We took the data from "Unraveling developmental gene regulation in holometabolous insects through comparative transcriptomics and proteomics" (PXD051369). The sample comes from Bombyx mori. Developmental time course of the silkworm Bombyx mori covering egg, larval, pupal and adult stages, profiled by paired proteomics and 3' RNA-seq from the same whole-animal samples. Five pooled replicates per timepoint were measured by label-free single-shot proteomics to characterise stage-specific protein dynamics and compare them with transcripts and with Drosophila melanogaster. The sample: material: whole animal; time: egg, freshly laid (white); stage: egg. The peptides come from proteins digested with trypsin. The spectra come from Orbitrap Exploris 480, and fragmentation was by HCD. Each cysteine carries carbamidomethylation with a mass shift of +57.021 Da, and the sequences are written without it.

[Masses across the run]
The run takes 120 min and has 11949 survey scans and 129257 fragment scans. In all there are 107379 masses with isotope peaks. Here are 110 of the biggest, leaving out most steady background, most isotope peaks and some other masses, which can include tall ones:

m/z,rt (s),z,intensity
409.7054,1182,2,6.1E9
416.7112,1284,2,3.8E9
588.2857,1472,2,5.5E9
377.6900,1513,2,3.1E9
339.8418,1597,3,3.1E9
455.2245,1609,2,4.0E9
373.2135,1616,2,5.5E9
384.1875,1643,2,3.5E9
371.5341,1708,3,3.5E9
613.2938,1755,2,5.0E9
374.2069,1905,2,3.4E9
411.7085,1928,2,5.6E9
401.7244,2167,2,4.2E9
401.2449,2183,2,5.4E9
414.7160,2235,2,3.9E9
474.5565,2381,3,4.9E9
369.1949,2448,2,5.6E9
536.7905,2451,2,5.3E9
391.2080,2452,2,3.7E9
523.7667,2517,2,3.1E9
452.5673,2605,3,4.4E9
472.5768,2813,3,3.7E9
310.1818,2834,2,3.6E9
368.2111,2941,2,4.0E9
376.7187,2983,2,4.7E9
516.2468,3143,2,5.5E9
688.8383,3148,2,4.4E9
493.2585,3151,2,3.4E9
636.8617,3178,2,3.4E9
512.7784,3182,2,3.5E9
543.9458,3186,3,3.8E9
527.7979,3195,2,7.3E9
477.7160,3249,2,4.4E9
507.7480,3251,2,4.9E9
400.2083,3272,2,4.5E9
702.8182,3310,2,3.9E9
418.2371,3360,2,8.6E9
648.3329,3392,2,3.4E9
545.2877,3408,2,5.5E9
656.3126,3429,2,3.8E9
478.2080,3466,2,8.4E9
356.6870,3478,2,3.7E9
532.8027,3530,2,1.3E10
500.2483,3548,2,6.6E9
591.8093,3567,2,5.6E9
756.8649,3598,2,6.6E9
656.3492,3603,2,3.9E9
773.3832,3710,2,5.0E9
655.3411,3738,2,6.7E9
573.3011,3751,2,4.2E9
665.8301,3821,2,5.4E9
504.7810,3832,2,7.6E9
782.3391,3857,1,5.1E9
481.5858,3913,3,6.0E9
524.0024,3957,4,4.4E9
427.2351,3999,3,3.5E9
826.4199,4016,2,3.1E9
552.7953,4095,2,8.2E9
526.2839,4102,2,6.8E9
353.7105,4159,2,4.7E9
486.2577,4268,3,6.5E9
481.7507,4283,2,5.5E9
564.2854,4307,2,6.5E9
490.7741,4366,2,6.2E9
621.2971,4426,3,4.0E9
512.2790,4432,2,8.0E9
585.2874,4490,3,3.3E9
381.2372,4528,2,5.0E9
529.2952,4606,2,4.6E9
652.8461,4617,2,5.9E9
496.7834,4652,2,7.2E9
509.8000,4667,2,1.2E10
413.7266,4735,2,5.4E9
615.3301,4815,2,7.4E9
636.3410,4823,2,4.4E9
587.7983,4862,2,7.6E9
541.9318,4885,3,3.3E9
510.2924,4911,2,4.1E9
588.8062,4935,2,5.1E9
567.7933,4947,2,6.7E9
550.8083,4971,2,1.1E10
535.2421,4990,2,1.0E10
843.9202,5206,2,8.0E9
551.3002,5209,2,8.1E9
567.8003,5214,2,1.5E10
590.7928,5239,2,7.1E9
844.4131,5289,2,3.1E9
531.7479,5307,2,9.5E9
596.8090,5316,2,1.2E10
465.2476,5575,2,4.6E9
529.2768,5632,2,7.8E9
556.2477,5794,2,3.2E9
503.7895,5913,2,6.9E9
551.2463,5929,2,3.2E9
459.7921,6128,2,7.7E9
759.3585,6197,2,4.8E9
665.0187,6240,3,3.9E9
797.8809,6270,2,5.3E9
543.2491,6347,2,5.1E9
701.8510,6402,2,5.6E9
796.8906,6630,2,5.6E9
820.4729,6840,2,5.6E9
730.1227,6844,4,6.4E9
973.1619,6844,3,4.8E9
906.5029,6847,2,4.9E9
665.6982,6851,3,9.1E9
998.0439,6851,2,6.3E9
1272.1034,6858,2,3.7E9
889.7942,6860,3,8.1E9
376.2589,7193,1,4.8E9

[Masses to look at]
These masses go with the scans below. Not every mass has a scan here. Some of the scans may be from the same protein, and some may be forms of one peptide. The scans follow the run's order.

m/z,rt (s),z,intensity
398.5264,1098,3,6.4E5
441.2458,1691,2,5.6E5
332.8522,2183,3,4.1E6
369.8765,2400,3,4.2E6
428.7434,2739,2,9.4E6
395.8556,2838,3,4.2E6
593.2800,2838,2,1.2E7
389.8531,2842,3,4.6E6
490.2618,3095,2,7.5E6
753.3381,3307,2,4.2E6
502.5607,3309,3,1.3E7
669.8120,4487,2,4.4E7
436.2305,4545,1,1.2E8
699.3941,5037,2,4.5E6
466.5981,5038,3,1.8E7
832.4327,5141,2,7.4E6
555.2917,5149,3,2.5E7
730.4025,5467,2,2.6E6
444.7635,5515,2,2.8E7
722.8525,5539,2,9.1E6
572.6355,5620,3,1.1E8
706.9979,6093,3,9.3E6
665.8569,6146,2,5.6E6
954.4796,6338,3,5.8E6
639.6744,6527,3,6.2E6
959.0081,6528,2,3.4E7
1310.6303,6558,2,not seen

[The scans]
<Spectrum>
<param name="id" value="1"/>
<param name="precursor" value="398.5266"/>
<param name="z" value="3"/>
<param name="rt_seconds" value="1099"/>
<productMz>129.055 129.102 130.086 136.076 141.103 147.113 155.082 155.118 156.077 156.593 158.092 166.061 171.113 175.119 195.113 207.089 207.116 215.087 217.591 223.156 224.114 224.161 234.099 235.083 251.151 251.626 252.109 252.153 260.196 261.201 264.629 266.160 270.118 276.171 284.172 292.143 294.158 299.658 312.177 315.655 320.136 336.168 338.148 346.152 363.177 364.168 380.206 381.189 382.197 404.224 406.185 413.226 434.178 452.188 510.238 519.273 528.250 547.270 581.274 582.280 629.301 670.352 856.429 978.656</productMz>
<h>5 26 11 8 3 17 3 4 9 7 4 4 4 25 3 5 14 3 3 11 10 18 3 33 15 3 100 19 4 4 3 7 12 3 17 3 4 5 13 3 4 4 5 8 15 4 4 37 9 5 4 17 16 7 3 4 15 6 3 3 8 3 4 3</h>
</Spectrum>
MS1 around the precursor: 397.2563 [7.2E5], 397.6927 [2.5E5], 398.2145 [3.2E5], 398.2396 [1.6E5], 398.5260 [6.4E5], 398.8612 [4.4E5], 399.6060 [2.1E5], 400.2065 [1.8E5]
Call: EAHNLTDTHR
Certainty: firm
Other contenders: nothing close
Matched peaks:
y1 175.119
y3 413.226
b4-H2O 434.178
y4 528.250
y6-NH3^2 363.177
y3^2 207.116
y2 312.177
y5 629.301
y2^2 156.593
b4 452.188
b5-H2O 547.270
b3 338.148
y1-NH3 158.092
y7 856.429
b3-H2O 320.136
y4-H2O 510.238
b4-H2O^2 217.591
y4^2 264.629

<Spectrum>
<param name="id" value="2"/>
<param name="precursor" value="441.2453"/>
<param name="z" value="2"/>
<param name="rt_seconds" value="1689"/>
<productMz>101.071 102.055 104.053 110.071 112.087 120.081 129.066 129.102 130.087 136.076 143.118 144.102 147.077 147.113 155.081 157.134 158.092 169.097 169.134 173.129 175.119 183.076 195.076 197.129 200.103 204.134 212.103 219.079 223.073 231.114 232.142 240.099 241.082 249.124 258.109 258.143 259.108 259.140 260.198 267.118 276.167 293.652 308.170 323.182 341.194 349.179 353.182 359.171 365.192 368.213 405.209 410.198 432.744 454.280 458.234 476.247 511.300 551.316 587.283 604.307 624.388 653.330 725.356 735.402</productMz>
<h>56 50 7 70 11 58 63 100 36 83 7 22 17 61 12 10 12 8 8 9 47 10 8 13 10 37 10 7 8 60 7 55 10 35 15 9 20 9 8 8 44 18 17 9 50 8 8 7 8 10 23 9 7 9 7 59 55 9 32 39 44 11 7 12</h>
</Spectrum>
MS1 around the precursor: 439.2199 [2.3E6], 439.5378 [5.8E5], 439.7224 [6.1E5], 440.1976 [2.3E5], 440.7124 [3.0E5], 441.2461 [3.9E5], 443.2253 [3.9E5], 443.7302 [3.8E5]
Call: EQLGIHGK
Certainty: good
Other contenders: nothing close
Matched peaks:
y1-H2O 129.102
Imm-H 110.071
y1 147.113
Imm-Q 101.071
y5 511.300
b2-H2O 240.099
y3 341.194
a1 102.055
y6 624.388
y2 204.134
y1-NH3 130.087
int(GIH) 308.170
b2 258.109
b2-NH3 241.082
y7-NH3^2 368.213
y3-H2O 323.182
y4 454.280
b4-H2O 410.198
b3-H2O 353.182
int(GIHG) 365.192

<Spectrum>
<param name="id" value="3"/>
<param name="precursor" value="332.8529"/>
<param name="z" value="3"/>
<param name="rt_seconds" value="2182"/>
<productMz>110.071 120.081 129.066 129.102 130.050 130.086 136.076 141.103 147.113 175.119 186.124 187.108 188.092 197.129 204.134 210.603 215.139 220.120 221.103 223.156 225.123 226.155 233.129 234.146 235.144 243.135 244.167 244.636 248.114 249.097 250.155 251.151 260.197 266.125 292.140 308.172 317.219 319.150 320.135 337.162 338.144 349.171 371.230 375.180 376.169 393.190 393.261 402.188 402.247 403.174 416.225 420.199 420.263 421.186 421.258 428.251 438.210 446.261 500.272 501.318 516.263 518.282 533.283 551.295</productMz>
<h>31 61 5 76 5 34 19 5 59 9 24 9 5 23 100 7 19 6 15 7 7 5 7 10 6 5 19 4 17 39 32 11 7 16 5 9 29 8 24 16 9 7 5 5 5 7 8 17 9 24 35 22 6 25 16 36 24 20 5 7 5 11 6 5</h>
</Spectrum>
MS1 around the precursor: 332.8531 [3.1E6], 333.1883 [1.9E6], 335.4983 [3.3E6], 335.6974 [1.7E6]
Call: QHATIEIGK
Certainty: firm
Other contenders: nothing close
Matched peaks:
y2 204.134
y1-H2O 129.102
y1 147.113
b2-NH3 249.097
y4-H2O 428.251
y1-NH3 130.086
Imm-H 110.071
y3 317.219
b4-NH3 421.186
b4 438.210
b3-NH3 320.135
y2-H2O 186.124
int(TI-H2O) 197.129
b4-H2O 420.199
y4 446.261
int(TI) 215.139
b2-H2O 248.114
b2 266.125
b3 337.162
y2-NH3 187.108
b3-H2O 319.150
b4-H2O^2 210.603
int(IE-H2O) 225.123
b5-H2O 533.283
int(IE) 243.135
b5 551.295

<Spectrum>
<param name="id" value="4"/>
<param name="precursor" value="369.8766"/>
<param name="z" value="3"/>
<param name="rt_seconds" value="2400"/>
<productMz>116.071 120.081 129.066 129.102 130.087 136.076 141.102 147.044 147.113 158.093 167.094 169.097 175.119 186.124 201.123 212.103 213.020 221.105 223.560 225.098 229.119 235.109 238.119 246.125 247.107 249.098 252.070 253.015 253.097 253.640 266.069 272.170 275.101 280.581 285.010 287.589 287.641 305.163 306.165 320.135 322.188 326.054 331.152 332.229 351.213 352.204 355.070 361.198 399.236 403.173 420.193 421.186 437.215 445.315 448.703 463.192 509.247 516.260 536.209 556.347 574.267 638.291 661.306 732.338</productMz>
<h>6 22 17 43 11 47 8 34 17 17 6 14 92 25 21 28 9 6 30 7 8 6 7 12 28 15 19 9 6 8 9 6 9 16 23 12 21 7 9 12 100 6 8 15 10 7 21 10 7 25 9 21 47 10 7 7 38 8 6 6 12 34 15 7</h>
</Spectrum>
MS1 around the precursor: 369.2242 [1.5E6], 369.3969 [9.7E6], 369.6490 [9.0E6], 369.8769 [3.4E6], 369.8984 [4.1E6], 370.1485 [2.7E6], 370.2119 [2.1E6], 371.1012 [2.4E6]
Call: [-17.0265]-QHATIEIGKK
Certainty: good
Other contenders: nothing close
Matched peaks:
y1-H2O 129.102
b4-H2O 403.173
b4 421.186
y1 147.113
b2 249.098
y3 332.229
b3 320.135
y1-NH3 130.087
y4 445.315
b5-H2O 516.260
a2 221.105
y5-H2O 556.347

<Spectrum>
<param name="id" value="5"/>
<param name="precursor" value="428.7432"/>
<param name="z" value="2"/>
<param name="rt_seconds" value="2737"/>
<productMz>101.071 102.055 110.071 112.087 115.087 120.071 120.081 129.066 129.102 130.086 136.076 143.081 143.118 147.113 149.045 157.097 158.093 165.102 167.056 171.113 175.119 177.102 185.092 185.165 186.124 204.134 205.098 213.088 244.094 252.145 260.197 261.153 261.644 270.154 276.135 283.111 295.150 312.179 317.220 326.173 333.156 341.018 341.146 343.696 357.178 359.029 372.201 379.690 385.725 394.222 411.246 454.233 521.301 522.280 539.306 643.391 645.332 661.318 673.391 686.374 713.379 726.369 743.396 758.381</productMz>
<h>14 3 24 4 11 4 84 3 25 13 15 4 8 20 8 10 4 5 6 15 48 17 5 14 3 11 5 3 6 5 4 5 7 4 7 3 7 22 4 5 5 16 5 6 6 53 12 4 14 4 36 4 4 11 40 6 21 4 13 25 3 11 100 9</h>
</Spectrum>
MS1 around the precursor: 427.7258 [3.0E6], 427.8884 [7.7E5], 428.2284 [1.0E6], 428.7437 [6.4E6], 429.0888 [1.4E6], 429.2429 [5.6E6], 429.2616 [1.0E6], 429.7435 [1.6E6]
Call: IGFQVHR
Certainty: firm
Other contenders: nothing close
Matched peaks:
y6 743.396
Imm-F 120.081
y1 175.119
y4 539.306
y3 411.246
y5 686.374
Imm-H 110.071
y2 312.179
int(GF-CO) 177.102
b2 171.113
Imm-Q 101.071
y6^2 372.201
y6-NH3 726.369
y4-NH3 522.280
a2 143.118
int(FQ) 276.135
y4-NH3^2 261.644
y2-NH3 295.150
int(GF) 205.098
int(GFQ) 333.156
y1-NH3 158.093
y3-NH3 394.222
y4^2 270.154
Imm-R-NH3 112.087

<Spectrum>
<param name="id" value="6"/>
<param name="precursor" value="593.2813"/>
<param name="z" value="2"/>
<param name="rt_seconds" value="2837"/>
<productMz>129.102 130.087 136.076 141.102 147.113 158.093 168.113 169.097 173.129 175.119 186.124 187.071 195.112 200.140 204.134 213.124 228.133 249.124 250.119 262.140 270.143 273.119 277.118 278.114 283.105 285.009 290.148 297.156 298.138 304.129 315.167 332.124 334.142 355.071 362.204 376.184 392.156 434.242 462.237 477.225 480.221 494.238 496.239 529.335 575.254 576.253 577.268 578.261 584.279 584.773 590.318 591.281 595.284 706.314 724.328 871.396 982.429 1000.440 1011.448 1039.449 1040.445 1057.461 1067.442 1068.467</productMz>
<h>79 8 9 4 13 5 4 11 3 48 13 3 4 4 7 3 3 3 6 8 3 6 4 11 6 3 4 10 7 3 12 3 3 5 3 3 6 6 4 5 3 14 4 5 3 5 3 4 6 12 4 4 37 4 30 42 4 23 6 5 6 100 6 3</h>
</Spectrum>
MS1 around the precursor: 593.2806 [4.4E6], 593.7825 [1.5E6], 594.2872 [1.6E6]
Call: KGEFETGFDR
Certainty: firm
Other contenders: nothing close
Matched peaks:
y9 1057.461
y1 175.119
y7 871.396
y5 595.284
y6 724.328
y8 1000.440
y4 494.238
b2 186.124
precursor-NH3^2 584.773
b3 315.167
b2-NH3 169.097
b3-H2O 297.156
b3-NH3 298.138
precursor-H2O^2 584.279
y9-H2O+i 1040.445
b9 1011.448
y2-NH3 273.119
a4 434.242
y9-H2O 1039.449
y1-NH3 158.093
b4 462.237
y6-H2O 706.314
y5-NH3 578.261
y8-H2O 982.429
b2-H2O 168.113
int(EF) 277.118
b5 591.281
y2 290.148
int(GEF) 334.142
y5-H2O 577.268
int(GE) 187.071
int(EF-CO) 249.124

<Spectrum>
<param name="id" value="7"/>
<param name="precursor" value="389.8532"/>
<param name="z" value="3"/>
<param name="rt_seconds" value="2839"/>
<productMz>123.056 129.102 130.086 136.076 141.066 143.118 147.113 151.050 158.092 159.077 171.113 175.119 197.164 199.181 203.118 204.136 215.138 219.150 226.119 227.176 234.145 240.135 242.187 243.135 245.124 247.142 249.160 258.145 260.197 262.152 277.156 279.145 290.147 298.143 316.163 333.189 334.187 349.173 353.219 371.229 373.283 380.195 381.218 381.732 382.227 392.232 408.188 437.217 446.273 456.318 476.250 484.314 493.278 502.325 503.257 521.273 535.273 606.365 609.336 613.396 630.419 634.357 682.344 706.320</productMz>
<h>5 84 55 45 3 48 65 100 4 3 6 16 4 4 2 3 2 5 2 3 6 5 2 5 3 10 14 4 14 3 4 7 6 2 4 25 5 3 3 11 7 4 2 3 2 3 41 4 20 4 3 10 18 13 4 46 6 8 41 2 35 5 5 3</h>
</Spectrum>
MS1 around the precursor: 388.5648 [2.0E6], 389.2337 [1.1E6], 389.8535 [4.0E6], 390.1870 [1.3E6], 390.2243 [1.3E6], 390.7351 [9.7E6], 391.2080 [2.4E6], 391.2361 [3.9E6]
Call: unknown

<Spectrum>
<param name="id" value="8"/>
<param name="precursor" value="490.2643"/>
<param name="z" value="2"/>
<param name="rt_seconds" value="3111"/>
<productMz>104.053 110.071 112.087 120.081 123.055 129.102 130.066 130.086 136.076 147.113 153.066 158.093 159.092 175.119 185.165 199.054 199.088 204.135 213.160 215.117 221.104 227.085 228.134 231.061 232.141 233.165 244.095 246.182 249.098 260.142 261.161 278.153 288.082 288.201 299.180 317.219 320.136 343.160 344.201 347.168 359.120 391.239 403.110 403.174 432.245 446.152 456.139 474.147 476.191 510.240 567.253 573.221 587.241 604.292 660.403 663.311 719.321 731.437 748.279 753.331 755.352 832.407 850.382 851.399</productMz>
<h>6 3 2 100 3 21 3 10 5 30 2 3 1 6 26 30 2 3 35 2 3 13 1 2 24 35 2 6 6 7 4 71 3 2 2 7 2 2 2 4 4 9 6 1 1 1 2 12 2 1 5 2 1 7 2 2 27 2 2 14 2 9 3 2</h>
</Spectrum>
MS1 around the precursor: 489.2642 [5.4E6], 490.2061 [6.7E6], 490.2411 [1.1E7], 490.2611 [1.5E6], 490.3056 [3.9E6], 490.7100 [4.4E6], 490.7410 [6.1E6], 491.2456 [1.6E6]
Against scan 3, the neutral mass is about 17.02 Da lighter. Recurring here: scan 3's y1, y2 and y3. Shifted by that mass: scan 3's b2 to 249.098, b3 to 320.136.
Call: [-17.0265]-QHATIEIGK
Certainty: good
Other contenders: nothing close
Matched peaks:
y1 147.113
y1-H2O 129.102
y1-NH3 130.086
y3 317.219
b2 249.098
a2 221.104
y2 204.135
Imm-H 110.071
b3 320.136
y7 731.437
b6 663.311
b4-H2O 403.174

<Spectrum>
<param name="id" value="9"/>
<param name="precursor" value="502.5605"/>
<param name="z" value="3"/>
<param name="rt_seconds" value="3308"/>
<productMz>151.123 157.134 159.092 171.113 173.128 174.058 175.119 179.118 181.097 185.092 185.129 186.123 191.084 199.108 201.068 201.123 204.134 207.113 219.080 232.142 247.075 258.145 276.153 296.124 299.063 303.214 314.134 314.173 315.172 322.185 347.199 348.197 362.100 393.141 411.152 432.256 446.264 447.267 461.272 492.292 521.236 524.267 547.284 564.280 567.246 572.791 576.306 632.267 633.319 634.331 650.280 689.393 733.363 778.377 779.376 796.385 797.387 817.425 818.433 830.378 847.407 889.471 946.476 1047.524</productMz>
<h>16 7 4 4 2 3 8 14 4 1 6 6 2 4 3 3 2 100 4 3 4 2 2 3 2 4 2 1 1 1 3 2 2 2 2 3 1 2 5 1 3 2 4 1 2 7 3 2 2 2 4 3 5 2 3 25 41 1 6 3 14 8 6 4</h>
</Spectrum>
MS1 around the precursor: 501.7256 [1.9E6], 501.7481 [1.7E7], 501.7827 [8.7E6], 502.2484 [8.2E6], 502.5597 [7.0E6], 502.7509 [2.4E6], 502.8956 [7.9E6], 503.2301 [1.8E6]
Call: MDDPTVNWDEKR
Certainty: firm
Other contenders: nothing close
Matched peaks:
y6 847.407
y1 175.119
y9^2 572.791
y7 946.476
y5 733.363
y2 303.214
y8 1047.524
y4 547.284
a2 219.080
b2 247.075
Imm-W 159.092
y6-NH3 830.378
y3 432.256
b3 362.100
y8^2 524.267
y9-NH3^2 564.280

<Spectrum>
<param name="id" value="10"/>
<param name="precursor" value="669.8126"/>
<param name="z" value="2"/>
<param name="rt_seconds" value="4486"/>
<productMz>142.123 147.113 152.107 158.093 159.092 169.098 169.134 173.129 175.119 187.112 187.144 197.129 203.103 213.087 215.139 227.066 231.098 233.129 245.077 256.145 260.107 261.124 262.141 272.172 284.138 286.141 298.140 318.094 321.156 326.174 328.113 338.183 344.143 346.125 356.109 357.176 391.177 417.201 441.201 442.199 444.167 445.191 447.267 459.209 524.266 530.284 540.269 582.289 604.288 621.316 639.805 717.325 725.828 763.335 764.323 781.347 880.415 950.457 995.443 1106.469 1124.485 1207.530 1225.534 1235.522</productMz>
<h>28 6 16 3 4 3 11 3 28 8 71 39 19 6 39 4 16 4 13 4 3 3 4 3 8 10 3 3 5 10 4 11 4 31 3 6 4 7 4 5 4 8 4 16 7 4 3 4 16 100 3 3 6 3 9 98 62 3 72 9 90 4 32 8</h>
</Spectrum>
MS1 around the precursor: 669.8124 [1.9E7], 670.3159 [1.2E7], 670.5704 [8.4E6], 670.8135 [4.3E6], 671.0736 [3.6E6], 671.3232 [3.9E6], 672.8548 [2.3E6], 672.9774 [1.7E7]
Call: LTEDVCPWYR
Certainty: firm
Other contenders: nothing close
Matched peaks:
y4 621.316
y5 781.347
y8 1124.485
y7 995.443
a2 187.144
y6 880.415
b2-H2O 197.129
b2 215.139
y9 1225.534
int(TED) 346.125
y1 175.119
int(TE-CO) 203.103
b4 459.209
y4-NH3 604.288
int(TE) 231.098
int(ED) 245.077
y2 338.183
b3-H2O 326.174
y8-H2O 1106.469
y5-NH3 764.323
int(TEDV) 445.191
int(PW) 284.138
y3 524.266
int(TE-H2O) 213.087
y2-NH3 321.156
int(PW-CO) 256.145
b4-H2O 441.201
int(TED-H2O) 328.113
int(EDV) 344.143
y9-H2O 1207.530
Imm-W 159.092
int(ED-H2O) 227.066
y5^2 391.177
b5-H2O 540.269
int(VC) 260.107
y1-NH3 158.093

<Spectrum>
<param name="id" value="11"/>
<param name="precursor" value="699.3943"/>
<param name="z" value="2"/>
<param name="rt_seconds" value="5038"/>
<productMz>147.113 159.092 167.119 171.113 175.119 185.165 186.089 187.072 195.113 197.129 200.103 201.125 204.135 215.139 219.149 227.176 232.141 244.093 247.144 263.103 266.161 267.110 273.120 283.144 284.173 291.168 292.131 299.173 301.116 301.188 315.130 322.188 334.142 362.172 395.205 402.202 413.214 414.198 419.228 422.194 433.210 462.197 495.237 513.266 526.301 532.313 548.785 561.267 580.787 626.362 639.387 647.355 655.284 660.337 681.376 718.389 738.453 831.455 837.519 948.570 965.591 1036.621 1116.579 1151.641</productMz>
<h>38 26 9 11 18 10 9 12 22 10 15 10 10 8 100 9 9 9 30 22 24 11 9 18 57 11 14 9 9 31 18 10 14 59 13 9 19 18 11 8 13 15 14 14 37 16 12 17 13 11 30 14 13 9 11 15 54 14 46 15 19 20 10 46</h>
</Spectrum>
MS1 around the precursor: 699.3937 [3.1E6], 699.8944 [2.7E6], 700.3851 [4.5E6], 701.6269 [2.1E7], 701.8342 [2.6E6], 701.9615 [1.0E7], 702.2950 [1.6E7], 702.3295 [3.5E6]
Call: VFDAQVVILEHK
Certainty: firm
Other contenders: nothing close
Matched peaks:
a2 219.149
b3 362.172
y2 284.173
y6 738.453
y7 837.519
y10 1151.641
y1 147.113
y4 526.301
y5 639.387
b2 247.144
y2-H2O 266.161
int(FD) 263.103
y9 1036.621
y8 965.591
y3 413.214
int(DAQ) 315.130
int(DAQV) 414.198
b5 561.267
int(FDAQ) 462.197
int(AQ) 200.103
int(FDA) 334.142
b4 433.210
y3-H2O 395.205
int(DA) 187.072
int(EH) 267.110
int(AQV) 299.173
b6 660.337
int(IL) 227.176

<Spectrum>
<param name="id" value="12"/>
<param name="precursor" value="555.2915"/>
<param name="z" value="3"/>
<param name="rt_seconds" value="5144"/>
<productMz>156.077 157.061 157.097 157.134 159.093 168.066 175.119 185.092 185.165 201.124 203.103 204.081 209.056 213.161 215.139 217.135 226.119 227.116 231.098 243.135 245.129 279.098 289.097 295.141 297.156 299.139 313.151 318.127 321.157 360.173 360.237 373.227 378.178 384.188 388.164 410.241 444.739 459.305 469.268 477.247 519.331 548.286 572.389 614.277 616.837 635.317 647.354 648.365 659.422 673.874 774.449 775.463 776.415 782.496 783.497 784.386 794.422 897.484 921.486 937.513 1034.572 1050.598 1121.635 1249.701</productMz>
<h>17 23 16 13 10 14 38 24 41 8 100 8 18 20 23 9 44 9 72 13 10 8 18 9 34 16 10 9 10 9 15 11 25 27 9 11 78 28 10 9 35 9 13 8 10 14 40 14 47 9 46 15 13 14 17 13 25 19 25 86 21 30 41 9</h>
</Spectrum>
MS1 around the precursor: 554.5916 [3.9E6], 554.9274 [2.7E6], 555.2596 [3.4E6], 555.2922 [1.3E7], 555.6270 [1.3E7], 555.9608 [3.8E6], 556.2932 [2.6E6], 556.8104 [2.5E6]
Call: IECAGVICLEPFKK
Certainty: good
Other contenders: nothing close
Matched peaks:
y4 519.331
y7 921.486
a2 215.139
y8 1034.572
y5 648.365
b2 243.135

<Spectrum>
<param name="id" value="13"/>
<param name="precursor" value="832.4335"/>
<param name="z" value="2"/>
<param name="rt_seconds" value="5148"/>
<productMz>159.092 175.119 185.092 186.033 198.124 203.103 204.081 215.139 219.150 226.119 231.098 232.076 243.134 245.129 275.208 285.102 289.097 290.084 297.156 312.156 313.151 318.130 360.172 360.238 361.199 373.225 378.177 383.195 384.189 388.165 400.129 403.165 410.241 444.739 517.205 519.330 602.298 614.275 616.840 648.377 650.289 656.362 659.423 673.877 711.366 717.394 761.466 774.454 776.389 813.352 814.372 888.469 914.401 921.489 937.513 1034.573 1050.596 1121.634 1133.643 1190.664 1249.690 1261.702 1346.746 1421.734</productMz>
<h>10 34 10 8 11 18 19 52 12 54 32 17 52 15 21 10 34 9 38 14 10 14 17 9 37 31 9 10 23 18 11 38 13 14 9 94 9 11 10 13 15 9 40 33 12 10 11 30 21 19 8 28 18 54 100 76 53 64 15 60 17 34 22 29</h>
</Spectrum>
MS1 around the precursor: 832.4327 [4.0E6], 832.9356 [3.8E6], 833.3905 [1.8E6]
Same neutral mass as scan 12, at another charge and at about the same time. The peaks in common include scan 12's b2, y4, y5, y7 and y8.
Call: IECAGVICLEPFKK
Certainty: firm
Other contenders: nothing close
Matched peaks:
y4 519.330
y8 1034.573
y10 1190.664
y7 921.489
a2 215.139
b2 243.134
b3 403.165
y11 1261.702
int(CAG) 289.097
int(PFK) 373.225
y12 1421.734
y2 275.208
int(CAGV) 388.165
y9 1133.643
y5 648.377
y12^2 711.366

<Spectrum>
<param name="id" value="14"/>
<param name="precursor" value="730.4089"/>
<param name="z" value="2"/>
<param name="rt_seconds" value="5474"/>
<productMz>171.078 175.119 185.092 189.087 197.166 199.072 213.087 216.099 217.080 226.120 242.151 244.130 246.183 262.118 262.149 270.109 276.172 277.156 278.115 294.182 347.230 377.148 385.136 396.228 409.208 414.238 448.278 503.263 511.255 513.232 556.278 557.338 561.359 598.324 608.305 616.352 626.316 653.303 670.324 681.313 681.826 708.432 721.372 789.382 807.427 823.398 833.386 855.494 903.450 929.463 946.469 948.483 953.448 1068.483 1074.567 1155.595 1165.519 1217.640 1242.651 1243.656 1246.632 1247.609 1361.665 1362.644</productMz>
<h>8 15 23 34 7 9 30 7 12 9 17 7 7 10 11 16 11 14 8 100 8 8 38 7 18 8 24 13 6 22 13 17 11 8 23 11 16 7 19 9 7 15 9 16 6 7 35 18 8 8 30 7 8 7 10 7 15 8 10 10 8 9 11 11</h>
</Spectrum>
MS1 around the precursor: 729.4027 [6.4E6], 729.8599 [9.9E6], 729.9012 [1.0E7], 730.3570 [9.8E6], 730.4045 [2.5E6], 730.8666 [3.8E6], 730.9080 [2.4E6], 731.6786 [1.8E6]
Call: KIDGPFIMPVVDK via the M+1 peak
Certainty: tentative
Other contenders: nothing close
Matched peaks:
y5 557.338
b4 414.238
y11 1217.640
b4-H2O 396.228
y2-H2O 244.130

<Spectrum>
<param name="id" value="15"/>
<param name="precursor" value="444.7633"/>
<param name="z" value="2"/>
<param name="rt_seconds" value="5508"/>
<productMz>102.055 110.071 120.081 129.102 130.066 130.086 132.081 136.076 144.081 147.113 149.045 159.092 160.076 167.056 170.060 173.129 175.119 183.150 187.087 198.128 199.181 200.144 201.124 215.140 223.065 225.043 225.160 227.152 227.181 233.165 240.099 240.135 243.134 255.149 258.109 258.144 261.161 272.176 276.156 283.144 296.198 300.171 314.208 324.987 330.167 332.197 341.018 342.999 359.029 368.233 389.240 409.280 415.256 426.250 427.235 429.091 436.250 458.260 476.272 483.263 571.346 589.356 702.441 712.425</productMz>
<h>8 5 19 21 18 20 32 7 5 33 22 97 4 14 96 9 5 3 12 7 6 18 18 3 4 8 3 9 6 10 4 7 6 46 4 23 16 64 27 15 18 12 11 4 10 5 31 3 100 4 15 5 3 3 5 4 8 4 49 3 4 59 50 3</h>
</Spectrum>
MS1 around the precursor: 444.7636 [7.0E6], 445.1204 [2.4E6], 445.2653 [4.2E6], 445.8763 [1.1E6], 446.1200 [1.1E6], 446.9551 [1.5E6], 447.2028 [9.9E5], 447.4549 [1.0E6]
Call: WLISLEK
Certainty: firm
Other contenders: nothing close
Matched peaks:
Imm-W 159.092
a2 272.176
y5 589.356
y6 702.441
y4 476.272
y1 147.113
y2 276.156
y2-H2O 258.144
y1-H2O 129.102
y1-NH3 130.086
int(LIS-H2O) 296.198
int(IS) 201.124
y3 389.240
b2 300.171
int(LIS) 314.208
int(SLE) 330.167
int(IS-CO) 173.129
Imm-E 102.055
precursor-NH3^2 436.250
int(LE) 243.134
y4-H2O 458.260
y5-H2O 571.346
int(LE-CO) 215.140

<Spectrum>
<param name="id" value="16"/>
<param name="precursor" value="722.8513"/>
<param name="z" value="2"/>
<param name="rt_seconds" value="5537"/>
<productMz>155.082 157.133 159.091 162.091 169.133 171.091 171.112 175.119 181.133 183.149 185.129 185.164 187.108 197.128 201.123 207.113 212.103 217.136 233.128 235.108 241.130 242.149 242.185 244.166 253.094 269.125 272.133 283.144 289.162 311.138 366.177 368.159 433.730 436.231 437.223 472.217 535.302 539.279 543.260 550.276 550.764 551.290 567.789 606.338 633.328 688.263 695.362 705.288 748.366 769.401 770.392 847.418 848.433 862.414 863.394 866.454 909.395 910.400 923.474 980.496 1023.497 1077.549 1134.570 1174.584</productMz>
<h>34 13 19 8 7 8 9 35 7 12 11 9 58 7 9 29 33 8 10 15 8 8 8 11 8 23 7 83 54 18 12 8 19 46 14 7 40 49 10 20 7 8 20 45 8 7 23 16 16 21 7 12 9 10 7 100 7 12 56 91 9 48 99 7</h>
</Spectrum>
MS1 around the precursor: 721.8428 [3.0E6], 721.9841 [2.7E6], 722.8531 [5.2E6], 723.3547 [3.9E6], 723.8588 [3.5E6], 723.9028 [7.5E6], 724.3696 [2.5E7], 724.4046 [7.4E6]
Call: FYGPGGPYAVFGGR
Certainty: firm
Other contenders: nothing close
Matched peaks:
y8 866.454
y12 1134.570
y10 980.496
a2 283.144
y9 923.474
y3 289.162
y11^2 539.279
y11 1077.549
y4 436.231
y6 606.338
y5 535.302
y1 175.119
int(GP) 155.082
int(GPG) 212.103
int(YA-CO) 207.113
int(GPGG) 269.125
y7 769.401
y12^2 567.789
y8^2 433.730
b2 311.138
int(YA) 235.108
int(PGGPYA) 543.260
int(AV) 171.112
b3 368.159
y3-NH3 272.133
int(PGGPY) 472.217

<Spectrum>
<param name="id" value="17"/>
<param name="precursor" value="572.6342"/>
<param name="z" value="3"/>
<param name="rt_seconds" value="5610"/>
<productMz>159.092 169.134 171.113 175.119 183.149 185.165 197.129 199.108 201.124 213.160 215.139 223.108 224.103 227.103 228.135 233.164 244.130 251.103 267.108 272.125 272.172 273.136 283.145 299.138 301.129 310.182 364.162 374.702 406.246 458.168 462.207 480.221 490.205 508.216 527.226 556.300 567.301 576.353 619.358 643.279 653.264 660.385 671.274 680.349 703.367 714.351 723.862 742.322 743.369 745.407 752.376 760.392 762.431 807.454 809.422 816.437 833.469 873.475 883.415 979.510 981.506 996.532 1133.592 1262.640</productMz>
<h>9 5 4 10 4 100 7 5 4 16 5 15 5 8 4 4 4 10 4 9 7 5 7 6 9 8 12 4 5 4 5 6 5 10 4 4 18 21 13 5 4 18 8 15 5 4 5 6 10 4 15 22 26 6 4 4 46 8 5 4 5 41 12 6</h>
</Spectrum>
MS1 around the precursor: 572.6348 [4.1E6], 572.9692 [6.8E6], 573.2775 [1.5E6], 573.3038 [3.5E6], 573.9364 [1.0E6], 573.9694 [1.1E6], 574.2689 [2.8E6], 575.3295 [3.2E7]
Call: none found

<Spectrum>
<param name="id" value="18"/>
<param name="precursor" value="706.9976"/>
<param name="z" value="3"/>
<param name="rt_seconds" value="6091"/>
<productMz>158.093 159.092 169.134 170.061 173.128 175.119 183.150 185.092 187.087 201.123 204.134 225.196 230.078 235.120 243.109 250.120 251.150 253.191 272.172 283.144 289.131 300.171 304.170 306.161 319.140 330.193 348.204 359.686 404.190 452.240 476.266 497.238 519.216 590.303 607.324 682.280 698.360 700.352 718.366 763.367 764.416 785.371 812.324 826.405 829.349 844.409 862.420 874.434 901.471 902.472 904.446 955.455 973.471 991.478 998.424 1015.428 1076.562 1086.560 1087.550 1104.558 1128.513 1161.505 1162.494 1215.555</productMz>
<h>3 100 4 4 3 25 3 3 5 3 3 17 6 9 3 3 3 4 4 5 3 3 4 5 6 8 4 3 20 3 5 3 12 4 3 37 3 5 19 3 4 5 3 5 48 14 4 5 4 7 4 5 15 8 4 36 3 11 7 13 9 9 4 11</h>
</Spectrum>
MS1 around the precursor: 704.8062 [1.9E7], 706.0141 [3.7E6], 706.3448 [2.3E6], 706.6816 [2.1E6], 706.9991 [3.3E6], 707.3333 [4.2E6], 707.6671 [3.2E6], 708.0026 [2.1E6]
Call: HPLQNQWSLWFYDNDR
Certainty: firm
Other contenders: nothing close
Matched peaks:
Imm-W 159.092
y6 829.349
y5 682.280
y7 1015.428
y1 175.119
y3 404.190
b6 718.366
b8-H2O 973.471
b9 1104.558
y4 519.216
b9-H2O 1086.560
y9 1215.555
b2 235.120
y8 1128.513
b3-H2O 330.193
b8 991.478
int(DN) 230.078
b4 476.266
b6-H2O 700.352
b7 904.446
b5 590.303
b3 348.204
int(QN) 243.109
a9 1076.562
int(LW) 300.171
y6-NH3 812.324
b6^2 359.686
y1-NH3 158.093
int(SL-CO) 173.128
int(SL) 201.123

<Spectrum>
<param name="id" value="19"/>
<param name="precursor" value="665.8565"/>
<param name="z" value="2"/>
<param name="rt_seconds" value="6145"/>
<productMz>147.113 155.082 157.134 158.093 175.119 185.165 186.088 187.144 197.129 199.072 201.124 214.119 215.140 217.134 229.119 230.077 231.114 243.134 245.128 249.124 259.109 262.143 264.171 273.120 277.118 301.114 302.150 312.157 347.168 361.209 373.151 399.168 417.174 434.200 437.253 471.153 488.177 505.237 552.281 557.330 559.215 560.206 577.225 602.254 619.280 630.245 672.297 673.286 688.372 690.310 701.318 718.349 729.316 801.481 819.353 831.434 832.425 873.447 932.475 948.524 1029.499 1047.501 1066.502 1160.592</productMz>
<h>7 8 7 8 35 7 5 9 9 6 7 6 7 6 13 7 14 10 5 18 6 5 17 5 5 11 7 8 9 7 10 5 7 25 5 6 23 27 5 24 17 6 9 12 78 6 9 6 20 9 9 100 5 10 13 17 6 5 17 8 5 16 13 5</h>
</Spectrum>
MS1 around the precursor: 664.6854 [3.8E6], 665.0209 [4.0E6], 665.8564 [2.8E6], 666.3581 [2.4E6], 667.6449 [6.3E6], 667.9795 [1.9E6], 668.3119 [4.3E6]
Call: IDGPFIMPVVDK
Certainty: good
Other contenders: nothing close
Matched peaks:
y5 557.330
y6 688.372
b2 229.119
y8 948.524
y3 361.209
y1 147.113
a2 201.124
y2 262.143

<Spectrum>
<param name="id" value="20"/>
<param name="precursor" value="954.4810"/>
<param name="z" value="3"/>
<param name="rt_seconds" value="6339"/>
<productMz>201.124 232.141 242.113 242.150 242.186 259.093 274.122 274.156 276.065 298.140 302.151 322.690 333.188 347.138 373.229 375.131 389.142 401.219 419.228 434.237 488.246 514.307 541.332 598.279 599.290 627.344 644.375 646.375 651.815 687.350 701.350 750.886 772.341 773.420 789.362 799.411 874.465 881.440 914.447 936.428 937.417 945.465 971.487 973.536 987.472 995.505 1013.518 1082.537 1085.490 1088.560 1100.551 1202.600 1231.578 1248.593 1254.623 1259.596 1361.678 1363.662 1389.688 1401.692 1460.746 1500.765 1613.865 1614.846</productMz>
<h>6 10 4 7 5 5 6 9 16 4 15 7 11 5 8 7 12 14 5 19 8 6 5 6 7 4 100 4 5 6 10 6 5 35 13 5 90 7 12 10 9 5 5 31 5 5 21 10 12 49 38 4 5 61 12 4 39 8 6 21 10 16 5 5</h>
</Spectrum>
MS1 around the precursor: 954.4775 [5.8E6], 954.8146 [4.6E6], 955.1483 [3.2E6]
Call: LKGIEEEDVSPGFVLCDVTEPITTGR
Certainty: firm
Other contenders: nothing close
Matched peaks:
y6 644.375
y8 874.465
y11 1248.593
y10 1088.560
y12 1361.678
b10 1100.551
y7 773.420
y9 973.536
b9 1013.518
b13 1401.692
y4 434.237
int(CD) 276.065
b14 1500.765
int(PGF) 302.151
int(PGFV) 401.219
b12 1254.623
b8 914.447
y3 333.188
b13^2 701.350
y13 1460.746
y2 232.141
b10-H2O 1082.537
y6^2 322.690
int(VT) 201.124
int(LC) 274.122
int(PGFVL) 514.307
b14^2 750.886
b5 541.332
b2 242.186
b9-H2O 995.505
int(EE) 259.093
int(SPG) 242.113
y6-NH3 627.344

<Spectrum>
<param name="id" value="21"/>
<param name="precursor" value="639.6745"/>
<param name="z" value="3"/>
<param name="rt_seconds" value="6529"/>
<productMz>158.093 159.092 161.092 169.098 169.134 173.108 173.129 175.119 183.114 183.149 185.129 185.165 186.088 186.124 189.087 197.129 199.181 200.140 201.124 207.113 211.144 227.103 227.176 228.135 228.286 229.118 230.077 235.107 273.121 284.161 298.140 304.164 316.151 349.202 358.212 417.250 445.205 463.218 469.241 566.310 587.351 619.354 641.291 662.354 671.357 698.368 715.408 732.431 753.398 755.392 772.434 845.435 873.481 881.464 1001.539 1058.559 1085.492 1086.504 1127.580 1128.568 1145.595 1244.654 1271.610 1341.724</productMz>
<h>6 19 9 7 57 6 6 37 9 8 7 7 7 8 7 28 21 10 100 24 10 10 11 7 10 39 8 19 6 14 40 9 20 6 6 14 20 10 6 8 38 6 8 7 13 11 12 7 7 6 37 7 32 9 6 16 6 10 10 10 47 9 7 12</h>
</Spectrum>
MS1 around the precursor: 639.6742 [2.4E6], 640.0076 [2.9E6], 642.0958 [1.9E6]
Call: DLSFLPVSGQTGQGLLER
Certainty: firm
Other contenders: nothing close
Matched peaks:
a2 201.124
int(PV-CO) 169.134
b11 1145.595
b3-H2O 298.140
b2 229.118
y5 587.351
b7 772.434
y1 175.119
y8 873.481
int(PV) 197.129
int(SF-CO) 207.113
int(LL-CO) 199.181
b3 316.151
b4-H2O 445.205
int(SF) 235.107
y10 1058.559
int(PVS) 284.161
y3 417.250
y13^2 671.357
y13 1341.724
y6 715.408
int(LL) 227.176
b11-NH3 1128.568
int(LP) 211.144
b11-H2O 1127.580
b4 463.218
y12 1244.654
y2 304.164
int(LP-CO) 183.149
int(GQ) 186.088
y13-H2O^2 662.354
y1-NH3 158.093
y7-NH3 755.392
int(SGQ) 273.121
y9 1001.539
y6^2 358.212
y6-H2O^2 349.202
int(PVSGQ) 469.241

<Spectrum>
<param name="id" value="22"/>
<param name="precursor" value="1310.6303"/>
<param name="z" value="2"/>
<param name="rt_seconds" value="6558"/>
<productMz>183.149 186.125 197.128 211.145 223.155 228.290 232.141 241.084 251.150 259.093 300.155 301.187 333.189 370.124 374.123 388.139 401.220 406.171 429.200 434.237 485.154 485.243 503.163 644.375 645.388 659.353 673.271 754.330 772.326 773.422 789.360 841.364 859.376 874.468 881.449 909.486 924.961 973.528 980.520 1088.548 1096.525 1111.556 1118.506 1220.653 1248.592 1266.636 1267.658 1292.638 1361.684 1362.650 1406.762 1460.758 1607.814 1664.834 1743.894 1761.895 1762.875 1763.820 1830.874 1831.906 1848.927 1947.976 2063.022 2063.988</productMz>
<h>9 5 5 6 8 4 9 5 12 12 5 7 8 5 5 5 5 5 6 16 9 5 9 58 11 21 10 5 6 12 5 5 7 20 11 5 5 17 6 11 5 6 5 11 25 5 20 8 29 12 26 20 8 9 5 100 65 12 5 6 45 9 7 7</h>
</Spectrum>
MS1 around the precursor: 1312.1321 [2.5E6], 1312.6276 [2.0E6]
Compared with scan 20, the neutral mass is about 241.18 Da lighter. The peaks in common include that scan's y6, y7, y8, y9, y10, y11, y12 and y13. Shifted by that mass: that scan's b5 to 300.155 (b3 here), b8 to 673.271 (b6 here), b9 to 772.326 (b7 here), b10 to 859.376 (b8 here).
Call: GIEEEDVSPGFVLCDVTEPITTGR
Certainty: firm
Other contenders: nothing close
Matched peaks:
y16 1761.895
y6 644.375
y17 1848.927
y12 1361.684
y11 1248.592
y8 874.468
y13 1460.758
y9 973.528
y4 434.237
y7 773.422
int(EE) 259.093
y10 1088.548
y16^2 881.449
b6 673.271
int(PI-CO) 183.149
int(EEED) 503.163
y18 1947.976
y2 232.141
y15 1664.834
y3 333.189
y14 1607.814
y19 2063.022
b8 859.376
b4 429.200
b7 772.326
y17-NH3 1831.906
int(PI) 211.145
int(PGFV) 401.220
b3 300.155
int(EEE-H2O) 370.124
b8-H2O 841.364
int(EE-H2O) 241.084
int(EEE) 388.139
int(EED) 374.123
b7-H2O 754.330
y17^2 924.961
y20^2 1096.525
y16-H2O 1743.894

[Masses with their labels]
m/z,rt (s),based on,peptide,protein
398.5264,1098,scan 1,EAHNLTDTHR,Zinc finger protein on ecdysone puffs (A0A8R2APL5)
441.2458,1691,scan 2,EQLGIHGK,eIF-4F 25 kDa subunit (Q1HPI1)
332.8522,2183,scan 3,QHATIEIGK,eIF-4F 25 kDa subunit (Q1HPI1)
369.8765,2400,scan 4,[-17.0265]-QHATIEIGKK,eIF-4F 25 kDa subunit (Q1HPI1)
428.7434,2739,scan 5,IGFQVHR,eIF-4F 25 kDa subunit (Q1HPI1)
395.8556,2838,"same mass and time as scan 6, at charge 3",KGEFETGFDR,Eukaryotic peptide chain release factor GTP-binding subunit (Q2F6A7)
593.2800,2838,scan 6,KGEFETGFDR,Eukaryotic peptide chain release factor GTP-binding subunit (Q2F6A7)
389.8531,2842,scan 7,not assigned,-
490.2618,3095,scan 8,[-17.0265]-QHATIEIGK,eIF-4F 25 kDa subunit (Q1HPI1)
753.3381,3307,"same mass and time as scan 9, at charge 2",MDDPTVNWDEKR,Eukaryotic peptide chain release factor GTP-binding subunit (Q2F6A7)
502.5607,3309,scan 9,MDDPTVNWDEKR,Eukaryotic peptide chain release factor GTP-binding subunit (Q2F6A7)
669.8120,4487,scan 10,LTEDVCPWYR,Eukaryotic peptide chain release factor GTP-binding subunit (Q2F6A7)
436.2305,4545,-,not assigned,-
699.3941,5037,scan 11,VFDAQVVILEHK,Eukaryotic peptide chain release factor GTP-binding subunit (Q2F6A7)
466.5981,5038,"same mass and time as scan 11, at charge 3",VFDAQVVILEHK,Eukaryotic peptide chain release factor GTP-binding subunit (Q2F6A7)
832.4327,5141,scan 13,IECAGVICLEPFKK,Eukaryotic peptide chain release factor GTP-binding subunit (Q2F6A7)
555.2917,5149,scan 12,IECAGVICLEPFKK,Eukaryotic peptide chain release factor GTP-binding subunit (Q2F6A7)
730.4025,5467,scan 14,KIDGPFIMPVVDK via the M+1 peak (only a guess),"Eukaryotic peptide chain release factor GTP-binding subunit (Q2F6A7), if the peptide is right"
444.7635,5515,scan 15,WLISLEK,eIF-4F 25 kDa subunit (Q1HPI1)
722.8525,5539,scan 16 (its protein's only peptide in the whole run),FYGPGGPYAVFGGR,Progesterone membrane binding protein (Q2F5N3) (rests on one peptide)
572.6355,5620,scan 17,not assigned,-
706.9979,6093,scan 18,HPLQNQWSLWFYDNDR,eIF-4F 25 kDa subunit (Q1HPI1)
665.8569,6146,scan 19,IDGPFIMPVVDK,Eukaryotic peptide chain release factor GTP-binding subunit (Q2F6A7)
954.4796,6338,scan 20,LKGIEEEDVSPGFVLCDVTEPITTGR,Eukaryotic peptide chain release factor GTP-binding subunit (Q2F6A7)
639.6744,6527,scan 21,DLSFLPVSGQTGQGLLER,Eukaryotic peptide chain release factor GTP-binding subunit (Q2F6A7)
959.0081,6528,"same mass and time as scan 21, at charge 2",DLSFLPVSGQTGQGLLER,Eukaryotic peptide chain release factor GTP-binding subunit (Q2F6A7)
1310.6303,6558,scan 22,GIEEEDVSPGFVLCDVTEPITTGR,Eukaryotic peptide chain release factor GTP-binding subunit (Q2F6A7)

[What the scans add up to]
- Scans 2, 3, 4, 5, 8, 15 and 18: 6 peptides of eIF-4F 25 kDa subunit (732913, Q1HPI1). These scans cover residues 33-48, 109-115, 168-177 and 180-194 of its 210 residues.
- Scans 6, 9, 10, 11, 12, 13, 19, 20, 21 and 22: 9 peptides of Eukaryotic peptide chain release factor GTP-binding subunit (692806, Q2F6A7). These scans cover residues 292-301, 327-338, 360-387, 405-416, 473-510 and 564-577 of its 603 residues. Scan 14 may belong here too.